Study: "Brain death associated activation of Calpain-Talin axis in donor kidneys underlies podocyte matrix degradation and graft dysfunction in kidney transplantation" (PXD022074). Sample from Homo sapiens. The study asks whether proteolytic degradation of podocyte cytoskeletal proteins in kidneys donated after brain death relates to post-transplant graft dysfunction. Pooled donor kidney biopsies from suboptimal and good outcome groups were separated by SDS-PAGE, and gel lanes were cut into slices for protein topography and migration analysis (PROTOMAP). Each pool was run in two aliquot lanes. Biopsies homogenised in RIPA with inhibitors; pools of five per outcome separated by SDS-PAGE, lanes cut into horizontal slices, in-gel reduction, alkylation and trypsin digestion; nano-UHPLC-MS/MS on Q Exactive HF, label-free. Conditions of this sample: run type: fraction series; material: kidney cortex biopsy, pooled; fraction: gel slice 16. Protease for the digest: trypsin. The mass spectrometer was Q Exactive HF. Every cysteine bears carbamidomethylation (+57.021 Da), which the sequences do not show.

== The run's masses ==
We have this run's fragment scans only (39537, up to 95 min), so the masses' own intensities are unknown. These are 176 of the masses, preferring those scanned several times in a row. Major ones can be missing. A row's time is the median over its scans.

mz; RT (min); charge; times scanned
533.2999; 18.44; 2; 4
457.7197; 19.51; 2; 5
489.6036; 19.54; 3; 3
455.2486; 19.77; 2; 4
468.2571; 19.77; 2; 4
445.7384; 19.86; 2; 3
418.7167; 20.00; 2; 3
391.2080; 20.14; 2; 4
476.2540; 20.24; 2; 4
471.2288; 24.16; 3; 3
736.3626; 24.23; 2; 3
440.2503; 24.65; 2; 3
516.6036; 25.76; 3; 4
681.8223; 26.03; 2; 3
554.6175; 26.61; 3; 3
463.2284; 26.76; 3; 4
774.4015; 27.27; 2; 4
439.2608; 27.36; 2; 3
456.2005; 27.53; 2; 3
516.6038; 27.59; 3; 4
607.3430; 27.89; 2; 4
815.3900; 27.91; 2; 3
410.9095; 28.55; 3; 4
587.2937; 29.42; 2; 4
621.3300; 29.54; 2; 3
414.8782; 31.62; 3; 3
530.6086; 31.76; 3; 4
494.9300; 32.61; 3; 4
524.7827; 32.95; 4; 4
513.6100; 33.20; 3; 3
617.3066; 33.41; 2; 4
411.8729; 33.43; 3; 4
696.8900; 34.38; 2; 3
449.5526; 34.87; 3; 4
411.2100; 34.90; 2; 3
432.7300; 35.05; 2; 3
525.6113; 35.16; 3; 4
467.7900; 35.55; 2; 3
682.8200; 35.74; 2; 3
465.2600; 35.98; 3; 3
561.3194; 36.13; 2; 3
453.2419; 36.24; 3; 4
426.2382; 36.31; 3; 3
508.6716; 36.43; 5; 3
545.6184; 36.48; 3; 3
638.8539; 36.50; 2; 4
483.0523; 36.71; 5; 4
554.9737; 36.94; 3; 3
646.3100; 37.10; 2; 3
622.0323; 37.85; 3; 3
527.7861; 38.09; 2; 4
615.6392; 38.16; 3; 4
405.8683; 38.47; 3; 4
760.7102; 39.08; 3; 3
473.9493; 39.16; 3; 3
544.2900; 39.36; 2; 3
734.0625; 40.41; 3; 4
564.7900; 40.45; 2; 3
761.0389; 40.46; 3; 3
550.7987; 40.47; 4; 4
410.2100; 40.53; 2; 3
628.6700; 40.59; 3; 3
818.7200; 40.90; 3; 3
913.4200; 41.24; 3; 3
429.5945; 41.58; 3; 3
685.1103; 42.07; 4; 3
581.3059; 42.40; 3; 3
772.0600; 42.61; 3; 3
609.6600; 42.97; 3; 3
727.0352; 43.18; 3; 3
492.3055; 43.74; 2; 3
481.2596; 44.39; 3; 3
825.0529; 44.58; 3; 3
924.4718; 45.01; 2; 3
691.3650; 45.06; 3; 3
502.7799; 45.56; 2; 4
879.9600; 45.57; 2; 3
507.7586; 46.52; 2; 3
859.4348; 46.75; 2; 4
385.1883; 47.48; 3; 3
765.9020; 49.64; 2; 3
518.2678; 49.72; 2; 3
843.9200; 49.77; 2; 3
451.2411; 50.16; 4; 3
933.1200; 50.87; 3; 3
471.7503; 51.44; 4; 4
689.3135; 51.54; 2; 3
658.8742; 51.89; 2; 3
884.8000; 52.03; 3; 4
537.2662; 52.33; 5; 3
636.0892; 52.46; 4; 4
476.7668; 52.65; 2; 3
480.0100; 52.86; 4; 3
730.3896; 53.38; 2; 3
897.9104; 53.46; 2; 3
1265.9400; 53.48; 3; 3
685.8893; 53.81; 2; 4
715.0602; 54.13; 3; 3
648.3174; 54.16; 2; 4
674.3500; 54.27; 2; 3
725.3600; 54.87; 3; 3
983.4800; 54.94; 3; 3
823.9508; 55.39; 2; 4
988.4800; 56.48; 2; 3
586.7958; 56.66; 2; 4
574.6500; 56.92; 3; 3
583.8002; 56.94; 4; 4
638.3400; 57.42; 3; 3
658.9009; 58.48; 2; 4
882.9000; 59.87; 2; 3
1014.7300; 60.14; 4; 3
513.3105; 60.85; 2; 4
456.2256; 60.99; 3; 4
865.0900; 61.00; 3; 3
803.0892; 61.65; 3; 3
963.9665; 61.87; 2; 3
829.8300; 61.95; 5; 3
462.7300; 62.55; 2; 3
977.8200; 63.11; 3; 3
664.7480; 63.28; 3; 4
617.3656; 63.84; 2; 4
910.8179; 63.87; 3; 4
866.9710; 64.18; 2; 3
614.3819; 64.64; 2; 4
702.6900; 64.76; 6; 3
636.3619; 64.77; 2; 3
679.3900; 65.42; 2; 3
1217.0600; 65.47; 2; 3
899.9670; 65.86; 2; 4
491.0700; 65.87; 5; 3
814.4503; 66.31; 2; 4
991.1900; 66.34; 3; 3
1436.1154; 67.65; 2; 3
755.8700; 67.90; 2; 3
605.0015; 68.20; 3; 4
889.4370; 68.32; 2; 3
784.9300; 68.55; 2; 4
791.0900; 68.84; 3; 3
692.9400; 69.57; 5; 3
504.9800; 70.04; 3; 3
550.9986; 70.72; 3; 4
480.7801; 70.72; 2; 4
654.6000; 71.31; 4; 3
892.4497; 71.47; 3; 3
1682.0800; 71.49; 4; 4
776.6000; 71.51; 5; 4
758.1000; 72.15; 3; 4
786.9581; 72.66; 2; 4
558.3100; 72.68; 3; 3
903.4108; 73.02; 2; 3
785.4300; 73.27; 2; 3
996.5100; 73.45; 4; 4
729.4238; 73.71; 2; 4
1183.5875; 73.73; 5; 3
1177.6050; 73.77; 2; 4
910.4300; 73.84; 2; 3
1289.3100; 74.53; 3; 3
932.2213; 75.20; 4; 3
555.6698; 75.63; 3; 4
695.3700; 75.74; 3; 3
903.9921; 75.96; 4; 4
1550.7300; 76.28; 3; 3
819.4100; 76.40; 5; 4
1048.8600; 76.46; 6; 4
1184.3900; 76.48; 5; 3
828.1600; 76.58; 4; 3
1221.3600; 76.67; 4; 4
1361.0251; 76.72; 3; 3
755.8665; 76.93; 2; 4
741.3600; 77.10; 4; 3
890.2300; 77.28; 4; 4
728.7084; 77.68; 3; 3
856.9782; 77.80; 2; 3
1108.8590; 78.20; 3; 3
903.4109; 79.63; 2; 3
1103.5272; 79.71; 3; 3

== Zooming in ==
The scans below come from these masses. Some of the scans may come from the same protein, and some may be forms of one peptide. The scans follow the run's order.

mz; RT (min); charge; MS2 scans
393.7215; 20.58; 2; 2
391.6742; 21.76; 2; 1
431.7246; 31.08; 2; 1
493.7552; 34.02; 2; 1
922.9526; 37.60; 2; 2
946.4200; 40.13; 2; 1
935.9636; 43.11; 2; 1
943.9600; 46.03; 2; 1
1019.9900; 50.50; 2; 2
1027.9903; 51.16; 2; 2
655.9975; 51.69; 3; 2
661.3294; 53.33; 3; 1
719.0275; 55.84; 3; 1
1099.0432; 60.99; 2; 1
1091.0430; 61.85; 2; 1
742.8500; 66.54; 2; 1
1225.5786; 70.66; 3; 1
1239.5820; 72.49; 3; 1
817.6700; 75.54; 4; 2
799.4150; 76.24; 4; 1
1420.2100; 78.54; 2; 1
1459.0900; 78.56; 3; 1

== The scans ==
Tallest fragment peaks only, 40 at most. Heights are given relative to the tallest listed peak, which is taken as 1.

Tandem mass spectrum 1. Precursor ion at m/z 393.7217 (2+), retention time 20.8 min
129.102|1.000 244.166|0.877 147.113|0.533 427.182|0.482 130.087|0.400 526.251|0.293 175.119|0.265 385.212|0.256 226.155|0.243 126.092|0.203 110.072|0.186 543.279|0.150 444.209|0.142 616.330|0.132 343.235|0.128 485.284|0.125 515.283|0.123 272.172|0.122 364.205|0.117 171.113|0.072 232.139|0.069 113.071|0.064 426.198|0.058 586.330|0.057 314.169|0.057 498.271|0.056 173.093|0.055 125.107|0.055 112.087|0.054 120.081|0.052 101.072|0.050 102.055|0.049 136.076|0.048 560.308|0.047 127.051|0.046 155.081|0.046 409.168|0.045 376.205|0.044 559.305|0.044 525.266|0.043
Candidate: [+42.0106]-KGTDVPK (fairly confident)
Protein: Annexin A2 (ANXA2, P07355) (or a close relative)
Labelled peaks:
| m/z | ion |
|---|---|
| 147.113 | y1 |
| 244.166 | y2 |
| 343.235 | y3 |
| 559.305 | y5 |
| 616.330 | y6 |
| 171.113 | b1 |
| 444.209 | b4 |
| 543.279 | b5 |
| 129.102 | y1-H2O |
| 130.087 | y1-NH3 |
| 226.155 | y2-H2O |
| 426.198 | b4-H2O |
| 427.182 | b4-NH3 |
| 525.266 | b5-H2O |
| 526.251 | b5-NH3 |
| 515.283 | a5 |
| 385.212 | precursor-NH3++ |

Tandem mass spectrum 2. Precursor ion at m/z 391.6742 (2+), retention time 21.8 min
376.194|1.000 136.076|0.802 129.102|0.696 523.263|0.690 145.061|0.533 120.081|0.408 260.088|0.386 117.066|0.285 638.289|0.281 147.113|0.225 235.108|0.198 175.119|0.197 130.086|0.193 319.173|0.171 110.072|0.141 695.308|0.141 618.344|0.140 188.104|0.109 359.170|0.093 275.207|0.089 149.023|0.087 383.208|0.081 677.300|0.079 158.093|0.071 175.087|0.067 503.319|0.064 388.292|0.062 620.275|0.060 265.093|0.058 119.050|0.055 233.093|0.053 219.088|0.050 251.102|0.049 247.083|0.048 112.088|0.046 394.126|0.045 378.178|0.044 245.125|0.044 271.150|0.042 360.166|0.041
Candidate: DGSFNSR (doubtful)
Protein: Schlafen family member 13 (SLFN13, Q68D06), if the peptide is right
Labelled peaks:
| m/z | ion |
|---|---|
| 175.119 | y1 |
| 376.194 | y3 |
| 523.263 | y4 |
| 260.088 | b3 |
| 158.093 | y1-NH3 |
| 245.125 | y2-NH3 |
| 359.170 | y3-NH3 |
| 145.061 | a2 |
| 235.108 | internal SF |
| 112.088 | immonium R-NH3 |
| 120.081 | immonium F |

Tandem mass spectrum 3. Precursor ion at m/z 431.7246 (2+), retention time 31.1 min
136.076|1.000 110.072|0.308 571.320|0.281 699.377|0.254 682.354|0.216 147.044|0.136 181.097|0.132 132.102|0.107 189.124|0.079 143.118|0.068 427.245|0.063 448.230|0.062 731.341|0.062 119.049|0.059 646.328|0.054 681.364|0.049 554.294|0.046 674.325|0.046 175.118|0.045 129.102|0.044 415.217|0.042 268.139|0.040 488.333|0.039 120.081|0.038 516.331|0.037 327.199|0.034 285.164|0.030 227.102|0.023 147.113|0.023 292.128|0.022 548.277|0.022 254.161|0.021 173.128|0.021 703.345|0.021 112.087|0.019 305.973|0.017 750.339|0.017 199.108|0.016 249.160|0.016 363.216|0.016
Candidate: YQRPEGL (confident)
Protein: Probable cytosolic iron-sulfur protein assembly protein CIAO1 (CIAO1, O76071)
Labelled peaks:
| m/z | ion |
|---|---|
| 132.102 | y1 |
| 189.124 | y2 |
| 415.217 | y4 |
| 571.320 | y5 |
| 699.377 | y6 |
| 292.128 | b2 |
| 448.230 | b3 |
| 674.325 | b5 |
| 731.341 | b6 |
| 554.294 | y5-NH3 |
| 681.364 | y6-H2O |
| 682.354 | y6-NH3 |
| 646.328 | a5 |
| 199.108 | internal PE-CO |
| 227.102 | internal PE |
| 254.161 | internal RP |
| 285.164 | internal QR |
| 112.087 | immonium R-NH3 |
| 136.076 | immonium Y |

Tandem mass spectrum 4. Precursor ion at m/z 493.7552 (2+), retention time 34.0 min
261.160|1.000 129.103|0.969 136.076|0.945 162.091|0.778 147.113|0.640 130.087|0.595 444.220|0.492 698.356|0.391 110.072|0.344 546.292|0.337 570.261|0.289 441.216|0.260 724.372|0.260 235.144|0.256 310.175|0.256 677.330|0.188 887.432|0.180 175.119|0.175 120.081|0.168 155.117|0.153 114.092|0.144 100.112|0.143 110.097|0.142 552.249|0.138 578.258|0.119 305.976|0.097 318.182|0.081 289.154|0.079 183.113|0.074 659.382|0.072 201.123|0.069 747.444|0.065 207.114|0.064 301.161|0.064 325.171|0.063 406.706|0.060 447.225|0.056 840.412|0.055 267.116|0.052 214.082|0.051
Candidate: unidentified

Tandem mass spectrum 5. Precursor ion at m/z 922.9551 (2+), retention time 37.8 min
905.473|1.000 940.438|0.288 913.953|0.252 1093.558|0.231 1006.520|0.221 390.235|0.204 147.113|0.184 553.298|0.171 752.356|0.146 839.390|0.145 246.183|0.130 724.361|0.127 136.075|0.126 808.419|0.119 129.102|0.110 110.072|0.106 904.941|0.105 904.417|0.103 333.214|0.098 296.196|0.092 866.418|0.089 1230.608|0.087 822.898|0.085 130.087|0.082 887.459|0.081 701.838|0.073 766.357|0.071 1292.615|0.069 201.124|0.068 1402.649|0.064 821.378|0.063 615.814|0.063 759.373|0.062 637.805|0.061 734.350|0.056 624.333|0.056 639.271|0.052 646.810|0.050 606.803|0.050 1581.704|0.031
Candidate: LSLEGDHSTPPSAYGSVK (confident)
Protein: Annexin A2 (ANXA2, P07355) (or a close relative)
Labelled peaks:
| m/z | ion |
|---|---|
| 147.113 | y1 |
| 246.183 | y2 |
| 333.214 | y3 |
| 390.235 | y4 |
| 553.298 | y5 |
| 624.333 | y6 |
| 808.419 | y8 |
| 905.473 | y9 |
| 1006.520 | y10 |
| 1093.558 | y11 |
| 1230.608 | y12 |
| 615.814 | y12++ |
| 1402.649 | y14 |
| 701.838 | y14++ |
| 766.357 | y15++ |
| 822.898 | y16++ |
| 866.418 | y17++ |
| 201.124 | b2 |
| 752.356 | b7 |
| 839.390 | b8 |
| 940.438 | b9 |
| 1292.615 | b13 |
| 646.810 | b13++ |
| 129.102 | y1-H2O |
| 130.087 | y1-NH3 |
| 887.459 | y9-H2O |
| 606.803 | y12-H2O++ |
| 296.196 | b3-H2O |
| 734.350 | b7-H2O |
| 821.378 | b8-H2O |
| 637.805 | b13-H2O++ |
| 1581.704 | b16-H2O |
| 724.361 | a7 |
| 913.953 | precursor-H2O++ |
| 110.072 | immonium H |
| 136.075 | immonium Y |

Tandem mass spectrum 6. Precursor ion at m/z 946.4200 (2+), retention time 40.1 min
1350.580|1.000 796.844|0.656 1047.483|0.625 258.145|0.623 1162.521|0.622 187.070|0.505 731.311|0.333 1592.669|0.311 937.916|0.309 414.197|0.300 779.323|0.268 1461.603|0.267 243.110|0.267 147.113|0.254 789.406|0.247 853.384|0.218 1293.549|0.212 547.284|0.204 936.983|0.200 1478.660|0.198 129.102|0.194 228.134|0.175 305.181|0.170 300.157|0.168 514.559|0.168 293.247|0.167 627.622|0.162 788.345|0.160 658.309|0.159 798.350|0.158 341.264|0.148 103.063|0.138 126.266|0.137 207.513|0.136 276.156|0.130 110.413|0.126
Candidate: DAINQGMDEELERDEK (confident)
Protein: Pyruvate dehydrogenase E1 component subunit beta, mitochondrial (PDHB, P11177)
Labelled peaks:
| m/z | ion |
|---|---|
| 147.113 | y1 |
| 276.156 | y2 |
| 547.284 | y4 |
| 789.406 | y6 |
| 1047.483 | y8 |
| 1162.521 | y9 |
| 1293.549 | y10 |
| 1350.580 | y11 |
| 1478.660 | y12 |
| 1592.669 | y13 |
| 796.844 | y13++ |
| 853.384 | y14++ |
| 187.070 | b2 |
| 300.157 | b3 |
| 414.197 | b4 |
| 129.102 | y1-H2O |
| 258.145 | y2-H2O |
| 658.309 | y5-H2O |
| 1461.603 | y12-NH3 |
| 731.311 | y12-NH3++ |
| 937.916 | precursor-NH3++ |
| 228.134 | internal IN |
| 243.110 | internal NQ |

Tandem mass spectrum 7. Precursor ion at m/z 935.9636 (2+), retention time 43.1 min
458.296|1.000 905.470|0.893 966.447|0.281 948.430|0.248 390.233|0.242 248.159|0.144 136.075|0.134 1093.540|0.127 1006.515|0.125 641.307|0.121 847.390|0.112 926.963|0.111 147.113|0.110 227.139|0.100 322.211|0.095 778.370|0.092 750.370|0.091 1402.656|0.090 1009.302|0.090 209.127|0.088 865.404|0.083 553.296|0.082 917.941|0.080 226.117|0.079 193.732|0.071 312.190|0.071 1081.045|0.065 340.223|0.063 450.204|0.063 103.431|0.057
Against scan 5, the neutral mass is about 26.02 Da heavier. The peaks in common include that scan's y1, y4, y5, y9, y10, y11 and y14. Shifted by that mass: scan 5's b2 to 227.139, b7 to 778.370, b8 to 865.404, b9 to 966.447.
Candidate: [+26.0157]-LSLEGDHSTPPSAYGSVK (fairly confident)
Protein: Annexin A2 (ANXA2, P07355) (or a close relative)
Labelled peaks:
| m/z | ion |
|---|---|
| 147.113 | y1 |
| 390.233 | y4 |
| 553.296 | y5 |
| 905.470 | y9 |
| 1006.515 | y10 |
| 1093.540 | y11 |
| 1402.656 | y14 |
| 227.139 | b2 |
| 340.223 | b3 |
| 641.307 | b6 |
| 778.370 | b7 |
| 865.404 | b8 |
| 966.447 | b9 |
| 209.127 | b2-H2O |
| 322.211 | b3-H2O |
| 847.390 | b8-H2O |
| 948.430 | b9-H2O |
| 926.963 | precursor-H2O++ |
| 136.075 | immonium Y |

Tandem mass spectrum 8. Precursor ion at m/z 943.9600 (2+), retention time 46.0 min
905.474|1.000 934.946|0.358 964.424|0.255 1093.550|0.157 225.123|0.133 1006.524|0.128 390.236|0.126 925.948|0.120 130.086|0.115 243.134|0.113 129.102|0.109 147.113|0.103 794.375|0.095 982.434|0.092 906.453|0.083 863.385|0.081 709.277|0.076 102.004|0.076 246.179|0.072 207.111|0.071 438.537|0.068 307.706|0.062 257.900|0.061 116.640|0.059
Candidate: [+42.0106]-LSLEGDHSTPPSAYGSVK (tentative)
Protein: Annexin A2 (ANXA2, P07355) (or a close relative), if the peptide is right
Labelled peaks:
| m/z | ion |
|---|---|
| 147.113 | y1 |
| 246.179 | y2 |
| 390.236 | y4 |
| 905.474 | y9 |
| 1006.524 | y10 |
| 1093.550 | y11 |
| 243.134 | b2 |
| 794.375 | b7 |
| 982.434 | b9 |
| 129.102 | y1-H2O |
| 130.086 | y1-NH3 |
| 225.123 | b2-H2O |
| 863.385 | b8-H2O |
| 964.424 | b9-H2O |
| 934.946 | precursor-H2O++ |

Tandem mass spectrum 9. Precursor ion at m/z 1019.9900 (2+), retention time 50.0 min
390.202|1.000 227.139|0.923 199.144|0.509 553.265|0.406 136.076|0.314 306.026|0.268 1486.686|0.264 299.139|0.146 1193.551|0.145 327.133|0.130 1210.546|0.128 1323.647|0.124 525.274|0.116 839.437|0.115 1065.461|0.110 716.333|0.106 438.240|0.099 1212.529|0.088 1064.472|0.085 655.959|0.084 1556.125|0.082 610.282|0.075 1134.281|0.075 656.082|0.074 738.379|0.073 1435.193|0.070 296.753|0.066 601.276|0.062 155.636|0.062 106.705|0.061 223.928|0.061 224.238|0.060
Candidate: [+26.0157]-SLYYYIQQDTKGDYQK (leaning)
Protein: Annexin A2 (ANXA2, P07355) (or a close relative), if the peptide is right
Labelled peaks:
| m/z | ion |
|---|---|
| 438.240 | y3 |
| 610.282 | y5 |
| 738.379 | y6 |
| 839.437 | y7 |
| 1323.647 | y11 |
| 227.139 | b2 |
| 390.202 | b3 |
| 553.265 | b4 |
| 716.333 | b5 |
| 1193.551 | y10-NH3 |
| 199.144 | a2 |
| 525.274 | a4 |
| 299.139 | internal YY-CO |
| 327.133 | internal YY |
| 136.076 | immonium Y |

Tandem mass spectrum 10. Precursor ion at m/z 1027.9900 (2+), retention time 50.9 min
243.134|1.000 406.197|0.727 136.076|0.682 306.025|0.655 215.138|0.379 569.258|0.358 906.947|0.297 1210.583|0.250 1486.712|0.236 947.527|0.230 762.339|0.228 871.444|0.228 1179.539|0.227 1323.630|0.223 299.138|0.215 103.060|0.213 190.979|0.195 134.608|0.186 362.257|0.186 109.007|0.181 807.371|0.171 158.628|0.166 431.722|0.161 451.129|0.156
Candidate: [+42.0106]-SLYYYIQQDTKGDYQK (doubtful)
Protein: Annexin A2 (ANXA2, P07355) (or a close relative), if the peptide is right
Labelled peaks:
| m/z | ion |
|---|---|
| 1486.712 | y12 |
| 243.134 | b2 |
| 406.197 | b3 |
| 569.258 | b4 |
| 215.138 | a2 |
| 136.076 | immonium Y |

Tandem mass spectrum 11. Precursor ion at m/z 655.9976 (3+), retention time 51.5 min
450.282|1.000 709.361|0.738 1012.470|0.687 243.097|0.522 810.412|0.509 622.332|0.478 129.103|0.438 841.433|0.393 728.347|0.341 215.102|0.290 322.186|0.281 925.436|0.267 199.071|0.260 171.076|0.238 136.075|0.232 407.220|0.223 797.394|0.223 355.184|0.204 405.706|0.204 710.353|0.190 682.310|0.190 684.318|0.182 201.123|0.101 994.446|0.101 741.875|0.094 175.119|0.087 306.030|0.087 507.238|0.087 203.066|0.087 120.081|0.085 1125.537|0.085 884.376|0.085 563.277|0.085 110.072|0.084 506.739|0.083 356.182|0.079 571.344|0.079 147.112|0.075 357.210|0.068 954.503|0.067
Candidate: [+26.0157]-TDLEKDIISDTSGDFRK (fairly confident)
Protein: Annexin A2 (ANXA2, P07355) (or a close relative)
Labelled peaks:
| m/z | ion |
|---|---|
| 147.112 | y1 |
| 450.282 | y3 |
| 622.332 | y5 |
| 709.361 | y6 |
| 355.184 | y6++ |
| 810.412 | y7 |
| 405.706 | y7++ |
| 925.436 | y8 |
| 1012.470 | y9 |
| 506.739 | y9++ |
| 1125.537 | y10 |
| 563.277 | y10++ |
| 243.097 | b2 |
| 356.182 | b3 |
| 728.347 | b6 |
| 841.433 | b7 |
| 954.503 | b8 |
| 129.103 | y1-H2O |
| 994.446 | y9-H2O |
| 797.394 | y14-NH3++ |
| 215.102 | a2 |
| 201.123 | internal IS |
| 203.066 | internal SD |
| 357.210 | internal KDI |
| 120.081 | immonium F |
| 507.238 | y9++ iso1 |

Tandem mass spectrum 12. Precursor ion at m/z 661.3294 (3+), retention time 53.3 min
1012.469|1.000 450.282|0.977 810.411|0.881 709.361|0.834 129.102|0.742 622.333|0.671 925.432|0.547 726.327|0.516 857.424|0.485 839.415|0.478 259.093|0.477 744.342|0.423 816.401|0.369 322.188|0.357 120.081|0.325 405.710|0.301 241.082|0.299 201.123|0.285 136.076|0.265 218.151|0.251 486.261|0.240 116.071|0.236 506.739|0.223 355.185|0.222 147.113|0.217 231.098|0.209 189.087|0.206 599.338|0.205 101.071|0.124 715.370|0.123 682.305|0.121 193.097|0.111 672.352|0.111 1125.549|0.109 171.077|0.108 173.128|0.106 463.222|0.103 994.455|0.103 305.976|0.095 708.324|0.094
Relative to scan 11, the neutral mass is about 16.00 Da heavier. Shared peaks include scan 11's y6, y6++, y7, y7++, y8, y9, y9++ and y10. Moved by the same mass: scan 11's b2 to 259.093, b6 to 744.342, b7 to 857.424.
Candidate: [+42.0106]-TDLEKDIISDTSGDFRK (fairly confident)
Protein: Annexin A2 (ANXA2, P07355) (or a close relative)
Labelled peaks:
| m/z | ion |
|---|---|
| 147.113 | y1 |
| 450.282 | y3 |
| 622.333 | y5 |
| 709.361 | y6 |
| 355.185 | y6++ |
| 810.411 | y7 |
| 405.710 | y7++ |
| 925.432 | y8 |
| 463.222 | y8++ |
| 1012.469 | y9 |
| 506.739 | y9++ |
| 1125.549 | y10 |
| 259.093 | b2 |
| 744.342 | b6 |
| 857.424 | b7 |
| 129.102 | y1-H2O |
| 994.455 | y9-H2O |
| 241.082 | b2-H2O |
| 726.327 | b6-H2O |
| 839.415 | b7-H2O |
| 116.071 | a1 |
| 231.098 | a2 |
| 171.077 | internal TS-H2O |
| 173.128 | internal IS-CO |
| 189.087 | internal TS |
| 201.123 | internal IS |
| 120.081 | immonium F |

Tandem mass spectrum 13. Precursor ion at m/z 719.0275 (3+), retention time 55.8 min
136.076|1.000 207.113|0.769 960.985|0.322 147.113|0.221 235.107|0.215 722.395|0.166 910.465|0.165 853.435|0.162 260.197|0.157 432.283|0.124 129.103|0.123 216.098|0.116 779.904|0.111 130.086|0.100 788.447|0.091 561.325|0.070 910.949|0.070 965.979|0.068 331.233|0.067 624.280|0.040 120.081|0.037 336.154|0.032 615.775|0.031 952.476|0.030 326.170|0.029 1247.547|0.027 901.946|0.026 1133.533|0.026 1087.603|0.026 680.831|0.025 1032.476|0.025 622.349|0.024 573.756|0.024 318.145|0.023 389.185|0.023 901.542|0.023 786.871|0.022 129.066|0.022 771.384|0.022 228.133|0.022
Candidate: AYTNFDAERDALNIETAIK (confident)
Protein: Annexin A2 (ANXA2, P07355) (or a close relative)
Labelled peaks:
| m/z | ion |
|---|---|
| 147.113 | y1 |
| 260.197 | y2 |
| 331.233 | y3 |
| 432.283 | y4 |
| 561.325 | y5 |
| 788.447 | y7 |
| 901.542 | y8 |
| 1087.603 | y10 |
| 622.349 | y11++ |
| 722.395 | y13++ |
| 779.904 | y14++ |
| 853.435 | y15++ |
| 910.465 | y16++ |
| 960.985 | y17++ |
| 235.107 | b2 |
| 336.154 | b3 |
| 129.103 | y1-H2O |
| 130.086 | y1-NH3 |
| 771.384 | y14-NH3++ |
| 901.946 | y16-NH3++ |
| 952.476 | y17-NH3++ |
| 318.145 | b3-H2O |
| 207.113 | a2 |
| 216.098 | internal TN |
| 228.133 | internal LN |
| 120.081 | immonium F |
| 136.076 | immonium Y |

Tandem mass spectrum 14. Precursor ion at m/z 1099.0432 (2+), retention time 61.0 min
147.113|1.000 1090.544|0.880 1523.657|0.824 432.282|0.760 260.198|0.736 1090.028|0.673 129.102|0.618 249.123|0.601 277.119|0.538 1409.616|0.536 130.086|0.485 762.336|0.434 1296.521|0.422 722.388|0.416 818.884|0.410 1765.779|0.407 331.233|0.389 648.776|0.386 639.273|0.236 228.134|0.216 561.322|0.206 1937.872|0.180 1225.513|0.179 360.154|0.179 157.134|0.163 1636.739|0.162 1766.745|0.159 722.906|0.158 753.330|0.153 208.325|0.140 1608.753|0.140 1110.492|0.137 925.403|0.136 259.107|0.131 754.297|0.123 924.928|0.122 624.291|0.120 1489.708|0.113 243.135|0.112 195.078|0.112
Against scan 13, the neutral mass is about 42.01 Da heavier. Recurring here: scan 13's y1, y2, y3, y4, y5 and y13++. Moved by the same mass: scan 13's b2 to 277.119.
Candidate: [+42.0106]-AYTNFDAERDALNIETAIK (leaning)
Protein: Annexin A2 (ANXA2, P07355) (or a close relative), if the peptide is right
Labelled peaks:
| m/z | ion |
|---|---|
| 147.113 | y1 |
| 260.198 | y2 |
| 331.233 | y3 |
| 432.282 | y4 |
| 561.322 | y5 |
| 722.388 | y13++ |
| 277.119 | b2 |
| 639.273 | b5 |
| 754.297 | b6 |
| 1110.492 | b9 |
| 1225.513 | b10 |
| 648.776 | b11++ |
| 1409.616 | b12 |
| 1523.657 | b13 |
| 762.336 | b13++ |
| 1636.739 | b14 |
| 818.884 | b14++ |
| 1765.779 | b15 |
| 1937.872 | b17 |
| 129.102 | y1-H2O |
| 130.086 | y1-NH3 |
| 259.107 | b2-H2O |
| 360.154 | b3-H2O |
| 753.330 | b13-H2O++ |
| 924.928 | b16-H2O++ |
| 925.403 | b16-NH3++ |
| 249.123 | a2 |
| 1608.753 | a14 |
| 1090.028 | precursor-H2O++ |
| 1090.544 | precursor-NH3++ |
| 228.134 | internal LN |
| 243.135 | internal IE |

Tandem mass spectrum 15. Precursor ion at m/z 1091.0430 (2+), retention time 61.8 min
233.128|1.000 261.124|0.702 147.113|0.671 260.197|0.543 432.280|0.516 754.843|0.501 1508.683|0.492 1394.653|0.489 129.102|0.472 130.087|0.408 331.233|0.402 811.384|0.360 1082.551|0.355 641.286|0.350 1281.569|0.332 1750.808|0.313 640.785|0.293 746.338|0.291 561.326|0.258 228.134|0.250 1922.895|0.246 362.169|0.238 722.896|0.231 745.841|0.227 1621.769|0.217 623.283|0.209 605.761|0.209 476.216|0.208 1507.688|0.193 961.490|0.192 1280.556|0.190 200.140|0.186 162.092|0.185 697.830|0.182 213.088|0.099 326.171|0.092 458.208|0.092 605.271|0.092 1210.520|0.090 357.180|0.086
Relative to scan 13, this peptide measures about 26.01 Da heavier. Recurring here: that scan's y1, y2, y3, y4 and y5. Shifted by that mass: that scan's b2 to 261.124, b3 to 362.169.
Candidate: [+26.0157]-AYTNFDAERDALNIETAIK (fairly confident)
Protein: Annexin A2 (ANXA2, P07355) (or a close relative)
Labelled peaks:
| m/z | ion |
|---|---|
| 147.113 | y1 |
| 260.197 | y2 |
| 331.233 | y3 |
| 432.280 | y4 |
| 561.326 | y5 |
| 261.124 | b2 |
| 362.169 | b3 |
| 476.216 | b4 |
| 623.283 | b5 |
| 605.271 | b10++ |
| 1280.556 | b11 |
| 640.785 | b11++ |
| 1507.688 | b13 |
| 129.102 | y1-H2O |
| 130.087 | y1-NH3 |
| 458.208 | b4-H2O |
| 745.841 | b13-NH3++ |
| 233.128 | a2 |
| 200.140 | internal LN-CO |
| 228.134 | internal LN |
| 357.180 | internal NIE |
| 641.286 | b11++ iso1 |
| 746.338 | b13-NH3++ iso1 |

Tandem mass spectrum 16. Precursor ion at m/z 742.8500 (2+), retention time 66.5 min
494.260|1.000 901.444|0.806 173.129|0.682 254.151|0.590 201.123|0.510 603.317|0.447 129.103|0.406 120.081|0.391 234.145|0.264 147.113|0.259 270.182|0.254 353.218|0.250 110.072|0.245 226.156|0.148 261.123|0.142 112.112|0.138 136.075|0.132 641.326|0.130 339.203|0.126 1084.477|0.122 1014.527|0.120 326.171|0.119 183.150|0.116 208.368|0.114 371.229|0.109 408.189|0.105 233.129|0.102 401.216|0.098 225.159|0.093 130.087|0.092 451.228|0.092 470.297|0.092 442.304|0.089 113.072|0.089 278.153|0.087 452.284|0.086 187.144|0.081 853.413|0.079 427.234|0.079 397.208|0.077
Candidate: [+26.0157]-INFACSYPLDMK (fairly confident)
Protein: Uromodulin (UMOD, P07911)
Labelled peaks:
| m/z | ion |
|---|---|
| 147.113 | y1 |
| 278.153 | y2 |
| 603.317 | y5 |
| 853.413 | y7 |
| 1084.477 | y9 |
| 254.151 | b2 |
| 401.216 | b3 |
| 129.103 | y1-H2O |
| 130.087 | y1-NH3 |
| 261.123 | y2-NH3 |
| 112.112 | a1 |
| 226.156 | a2 |
| 326.171 | internal PLD |
| 120.081 | immonium F |
| 136.075 | immonium Y |

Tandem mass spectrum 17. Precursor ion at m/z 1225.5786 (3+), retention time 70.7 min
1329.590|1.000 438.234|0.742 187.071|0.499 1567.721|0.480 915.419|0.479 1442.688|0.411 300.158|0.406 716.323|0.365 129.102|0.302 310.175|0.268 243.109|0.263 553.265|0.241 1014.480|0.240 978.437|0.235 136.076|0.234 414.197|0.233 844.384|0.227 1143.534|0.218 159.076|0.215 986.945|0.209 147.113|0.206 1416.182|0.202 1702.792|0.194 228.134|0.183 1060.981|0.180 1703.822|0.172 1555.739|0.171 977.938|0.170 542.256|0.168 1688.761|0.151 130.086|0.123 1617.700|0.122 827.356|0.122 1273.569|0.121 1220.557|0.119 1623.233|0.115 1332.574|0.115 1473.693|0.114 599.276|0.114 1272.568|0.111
Relative to scan 6, this peptide measures about 1782.89 Da heavier. Shared peaks include scan 6's b2, b3, b4 and y1.
Candidate: DAINQGMDEELERDEKVFLLGEEVAQYDGAYK (confident)
Protein: Pyruvate dehydrogenase E1 component subunit beta, mitochondrial (PDHB, P11177)
Labelled peaks:
| m/z | ion |
|---|---|
| 147.113 | y1 |
| 310.175 | y2 |
| 438.234 | y4 |
| 553.265 | y5 |
| 716.323 | y6 |
| 844.384 | y7 |
| 915.419 | y8 |
| 1014.480 | y9 |
| 1143.534 | y10 |
| 1272.568 | y11 |
| 1329.590 | y12 |
| 1442.688 | y13 |
| 1555.739 | y14 |
| 187.071 | b2 |
| 300.158 | b3 |
| 414.197 | b4 |
| 542.256 | b5 |
| 599.276 | b6 |
| 986.945 | b17++ |
| 1416.182 | b25++ |
| 129.102 | y1-H2O |
| 130.086 | y1-NH3 |
| 827.356 | y7-NH3 |
| 977.938 | b17-H2O++ |
| 978.437 | b17-NH3++ |
| 159.076 | a2 |
| 228.134 | internal IN |
| 243.109 | internal NQ |
| 136.076 | immonium Y |
| 1273.569 | y11 iso1 |

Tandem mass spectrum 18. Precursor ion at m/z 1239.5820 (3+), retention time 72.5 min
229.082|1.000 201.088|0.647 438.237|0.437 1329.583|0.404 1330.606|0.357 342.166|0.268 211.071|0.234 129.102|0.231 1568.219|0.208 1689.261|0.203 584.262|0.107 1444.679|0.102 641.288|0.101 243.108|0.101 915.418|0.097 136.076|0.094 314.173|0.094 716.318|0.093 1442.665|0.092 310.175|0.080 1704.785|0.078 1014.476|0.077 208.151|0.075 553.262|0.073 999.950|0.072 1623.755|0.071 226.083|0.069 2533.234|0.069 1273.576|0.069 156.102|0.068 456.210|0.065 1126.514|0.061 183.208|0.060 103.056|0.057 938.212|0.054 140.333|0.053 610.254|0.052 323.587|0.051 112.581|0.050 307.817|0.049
Candidate: [+42.0106]-DAINQGMDEELERDEKVFLLGEEVAQYDGAYK (tentative)
Protein: Pyruvate dehydrogenase E1 component subunit beta, mitochondrial (PDHB, P11177), if the peptide is right
Labelled peaks:
| m/z | ion |
|---|---|
| 310.175 | y2 |
| 438.237 | y4 |
| 553.262 | y5 |
| 716.318 | y6 |
| 915.418 | y8 |
| 1014.476 | y9 |
| 1329.583 | y12 |
| 1442.665 | y13 |
| 229.082 | b2 |
| 342.166 | b3 |
| 456.210 | b4 |
| 584.262 | b5 |
| 641.288 | b6 |
| 129.102 | y1-H2O |
| 1126.514 | y10-NH3 |
| 211.071 | b2-H2O |
| 201.088 | a2 |
| 314.173 | a3 |
| 243.108 | internal NQ |
| 136.076 | immonium Y |

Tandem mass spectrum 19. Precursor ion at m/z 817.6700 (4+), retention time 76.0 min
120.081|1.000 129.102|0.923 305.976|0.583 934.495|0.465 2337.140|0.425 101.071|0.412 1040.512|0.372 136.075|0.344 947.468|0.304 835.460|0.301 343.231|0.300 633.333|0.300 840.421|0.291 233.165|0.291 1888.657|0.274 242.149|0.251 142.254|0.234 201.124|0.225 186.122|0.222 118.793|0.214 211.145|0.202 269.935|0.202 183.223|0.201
Candidate: unassigned

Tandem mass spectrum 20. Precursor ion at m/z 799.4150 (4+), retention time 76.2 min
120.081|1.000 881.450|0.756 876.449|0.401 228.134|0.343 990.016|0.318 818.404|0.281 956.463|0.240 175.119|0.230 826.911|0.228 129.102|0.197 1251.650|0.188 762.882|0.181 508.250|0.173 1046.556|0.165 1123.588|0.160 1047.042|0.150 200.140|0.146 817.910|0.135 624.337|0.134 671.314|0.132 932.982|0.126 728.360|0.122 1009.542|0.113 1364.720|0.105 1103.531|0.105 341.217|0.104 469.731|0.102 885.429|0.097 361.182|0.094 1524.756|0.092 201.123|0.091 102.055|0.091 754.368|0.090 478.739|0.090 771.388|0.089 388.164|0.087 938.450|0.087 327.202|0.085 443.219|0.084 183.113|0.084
Candidate: EVKGDLENAFLNLVQCIQNKPLYFADR (confident)
Protein: Annexin A2 (ANXA2, P07355)
Labelled peaks:
| m/z | ion |
|---|---|
| 175.119 | y1 |
| 361.182 | y3 |
| 508.250 | y4 |
| 671.314 | y5 |
| 881.450 | y7 |
| 1009.542 | y8 |
| 1123.588 | y9 |
| 1251.650 | y10 |
| 1364.720 | y11 |
| 1524.756 | y12 |
| 762.882 | y12++ |
| 826.911 | y13++ |
| 876.449 | y14++ |
| 932.982 | y15++ |
| 990.016 | y16++ |
| 1046.556 | y17++ |
| 771.388 | b7 |
| 885.429 | b8 |
| 443.219 | b8++ |
| 956.463 | b9 |
| 478.739 | b9++ |
| 1103.531 | b10 |
| 817.910 | y13-H2O++ |
| 818.404 | y13-NH3++ |
| 624.337 | b6-H2O |
| 754.368 | b7-NH3 |
| 938.450 | b9-H2O |
| 469.731 | b9-H2O++ |
| 102.055 | a1 |
| 201.123 | a2 |
| 200.140 | internal LN-CO |
| 228.134 | internal LN |
| 327.202 | internal NLV |
| 341.217 | internal LNL |
| 388.164 | internal VQC |
| 120.081 | immonium F |

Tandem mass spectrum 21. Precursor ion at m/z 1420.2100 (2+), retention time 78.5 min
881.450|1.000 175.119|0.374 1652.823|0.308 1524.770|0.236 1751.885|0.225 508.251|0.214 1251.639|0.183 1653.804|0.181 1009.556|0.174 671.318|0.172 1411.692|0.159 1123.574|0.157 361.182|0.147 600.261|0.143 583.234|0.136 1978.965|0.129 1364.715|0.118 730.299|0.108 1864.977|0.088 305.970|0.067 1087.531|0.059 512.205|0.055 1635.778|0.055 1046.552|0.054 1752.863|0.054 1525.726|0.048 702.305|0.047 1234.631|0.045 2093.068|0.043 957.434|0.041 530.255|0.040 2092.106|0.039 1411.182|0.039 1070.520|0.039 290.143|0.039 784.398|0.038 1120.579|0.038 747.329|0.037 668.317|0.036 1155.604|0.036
Candidate: GDLENAFLNLVQCIQNKPLYFADR at M+1 (fairly confident)
Protein: Annexin A2 (ANXA2, P07355)
Labelled peaks:
| m/z | ion |
|---|---|
| 175.119 | y1 |
| 290.143 | y2 |
| 361.182 | y3 |
| 508.251 | y4 |
| 671.318 | y5 |
| 784.398 | y6 |
| 881.450 | y7 |
| 1009.556 | y8 |
| 1123.574 | y9 |
| 1251.639 | y10 |
| 1364.715 | y11 |
| 1524.770 | y12 |
| 1652.823 | y13 |
| 1751.885 | y14 |
| 1864.977 | y15 |
| 2092.106 | y17 |
| 1046.552 | y17++ |
| 1155.604 | y19++ |
| 600.261 | b6 |
| 747.329 | b7 |
| 1087.531 | b10 |
| 1234.631 | y10-NH3 |
| 1635.778 | y13-NH3 |
| 512.205 | b5-NH3 |
| 583.234 | b6-NH3 |
| 730.299 | b7-NH3 |
| 957.434 | b9-NH3 |
| 1070.520 | b10-NH3 |
| 1411.182 | precursor-NH3++ |
| 1411.692 | precursor-NH3++ iso1 |

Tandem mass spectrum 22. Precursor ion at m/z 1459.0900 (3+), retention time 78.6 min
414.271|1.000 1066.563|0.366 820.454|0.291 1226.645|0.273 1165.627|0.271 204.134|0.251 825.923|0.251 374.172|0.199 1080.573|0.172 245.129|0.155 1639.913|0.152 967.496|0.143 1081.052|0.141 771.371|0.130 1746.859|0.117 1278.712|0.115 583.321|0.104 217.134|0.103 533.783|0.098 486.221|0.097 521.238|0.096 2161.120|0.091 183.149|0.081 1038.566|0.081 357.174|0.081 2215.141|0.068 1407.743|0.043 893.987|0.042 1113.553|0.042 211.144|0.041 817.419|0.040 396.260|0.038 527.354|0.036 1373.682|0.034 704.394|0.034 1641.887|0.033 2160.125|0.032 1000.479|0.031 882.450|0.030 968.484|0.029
Candidate: SAIRDNNPVVVLENELMYGVPFEFPPEAQSKDFLIPIGK at M+2 (fairly confident)
Protein: Pyruvate dehydrogenase E1 component subunit beta, mitochondrial (PDHB, P11177)
Labelled peaks:
| m/z | ion |
|---|---|
| 204.134 | y2 |
| 414.271 | y4 |
| 527.354 | y5 |
| 1639.913 | y15 |
| 820.454 | y15++ |
| 893.987 | y16++ |
| 2160.125 | y19 |
| 1080.573 | y19++ |
| 771.371 | b7 |
| 967.496 | b9 |
| 1066.563 | b10 |
| 533.783 | b10++ |
| 1165.627 | b11 |
| 583.321 | b11++ |
| 1278.712 | b12 |
| 1407.743 | b13 |
| 825.923 | b15++ |
| 396.260 | y4-H2O |
| 817.419 | b15-NH3++ |
| 1038.566 | a10 |
| 183.149 | internal IP-CO |
| 211.144 | internal IP |
| 217.134 | internal LM-CO |
| 245.129 | internal LM |
| 357.174 | internal LEN |
| 374.172 | internal ELM |
| 486.221 | internal LENE |
| 521.238 | internal PFEF |
| 2161.120 | y19 iso1 |

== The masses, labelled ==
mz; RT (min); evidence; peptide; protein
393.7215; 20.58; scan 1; [+42.0106]-KGTDVPK; ANXA2 (or a close relative)
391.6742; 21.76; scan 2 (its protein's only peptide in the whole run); DGSFNSR (only a guess); SLFN13, if the peptide is right (rests on one peptide)
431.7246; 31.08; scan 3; YQRPEGL; CIAO1
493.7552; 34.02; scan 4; unknown; -
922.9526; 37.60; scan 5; LSLEGDHSTPPSAYGSVK; ANXA2 (or a close relative)
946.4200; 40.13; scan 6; DAINQGMDEELERDEK; PDHB
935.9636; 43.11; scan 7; [+26.0157]-LSLEGDHSTPPSAYGSVK; ANXA2 (or a close relative)
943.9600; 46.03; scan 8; [+42.0106]-LSLEGDHSTPPSAYGSVK (only a guess); ANXA2 (or a close relative), if the peptide is right
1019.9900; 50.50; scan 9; [+26.0157]-SLYYYIQQDTKGDYQK (uncertain); ANXA2 (or a close relative), if the peptide is right
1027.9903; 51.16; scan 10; [+42.0106]-SLYYYIQQDTKGDYQK (only a guess); ANXA2 (or a close relative), if the peptide is right
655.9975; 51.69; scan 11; [+26.0157]-TDLEKDIISDTSGDFRK; ANXA2 (or a close relative)
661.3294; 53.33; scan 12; [+42.0106]-TDLEKDIISDTSGDFRK; ANXA2 (or a close relative)
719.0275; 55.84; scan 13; AYTNFDAERDALNIETAIK; ANXA2 (or a close relative)
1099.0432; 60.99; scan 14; [+42.0106]-AYTNFDAERDALNIETAIK (uncertain); ANXA2 (or a close relative), if the peptide is right
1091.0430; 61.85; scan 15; [+26.0157]-AYTNFDAERDALNIETAIK; ANXA2 (or a close relative)
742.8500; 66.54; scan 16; [+26.0157]-INFACSYPLDMK; UMOD
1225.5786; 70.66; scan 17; DAINQGMDEELERDEKVFLLGEEVAQYDGAYK; PDHB
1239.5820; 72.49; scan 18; [+42.0106]-DAINQGMDEELERDEKVFLLGEEVAQYDGAYK (only a guess); PDHB, if the peptide is right
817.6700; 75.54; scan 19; unknown; -
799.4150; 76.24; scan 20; EVKGDLENAFLNLVQCIQNKPLYFADR; ANXA2
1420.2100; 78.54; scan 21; GDLENAFLNLVQCIQNKPLYFADR at M+1; ANXA2
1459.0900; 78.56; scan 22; SAIRDNNPVVVLENELMYGVPFEFPPEAQSKDFLIPIGK at M+2; PDHB

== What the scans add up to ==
- Scans 1, 5, 7, 11, 12, 13, 15, 20 and 21: 6 peptides of Annexin A2 (ANXA2, P07355). These scans cover residues 11-47, 153-169, 206-212 and 247-273 of its 339 residues. 4 of the peptides could also come from a close relative. Scans 8, 9, 10 and 14 may belong here too.
- Scans 6, 17 and 22: 3 peptides of Pyruvate dehydrogenase E1 component subunit beta, mitochondrial (PDHB, P11177). These scans cover residues 37-68 and 189-227 of its 359 residues. Scan 18 may belong here too.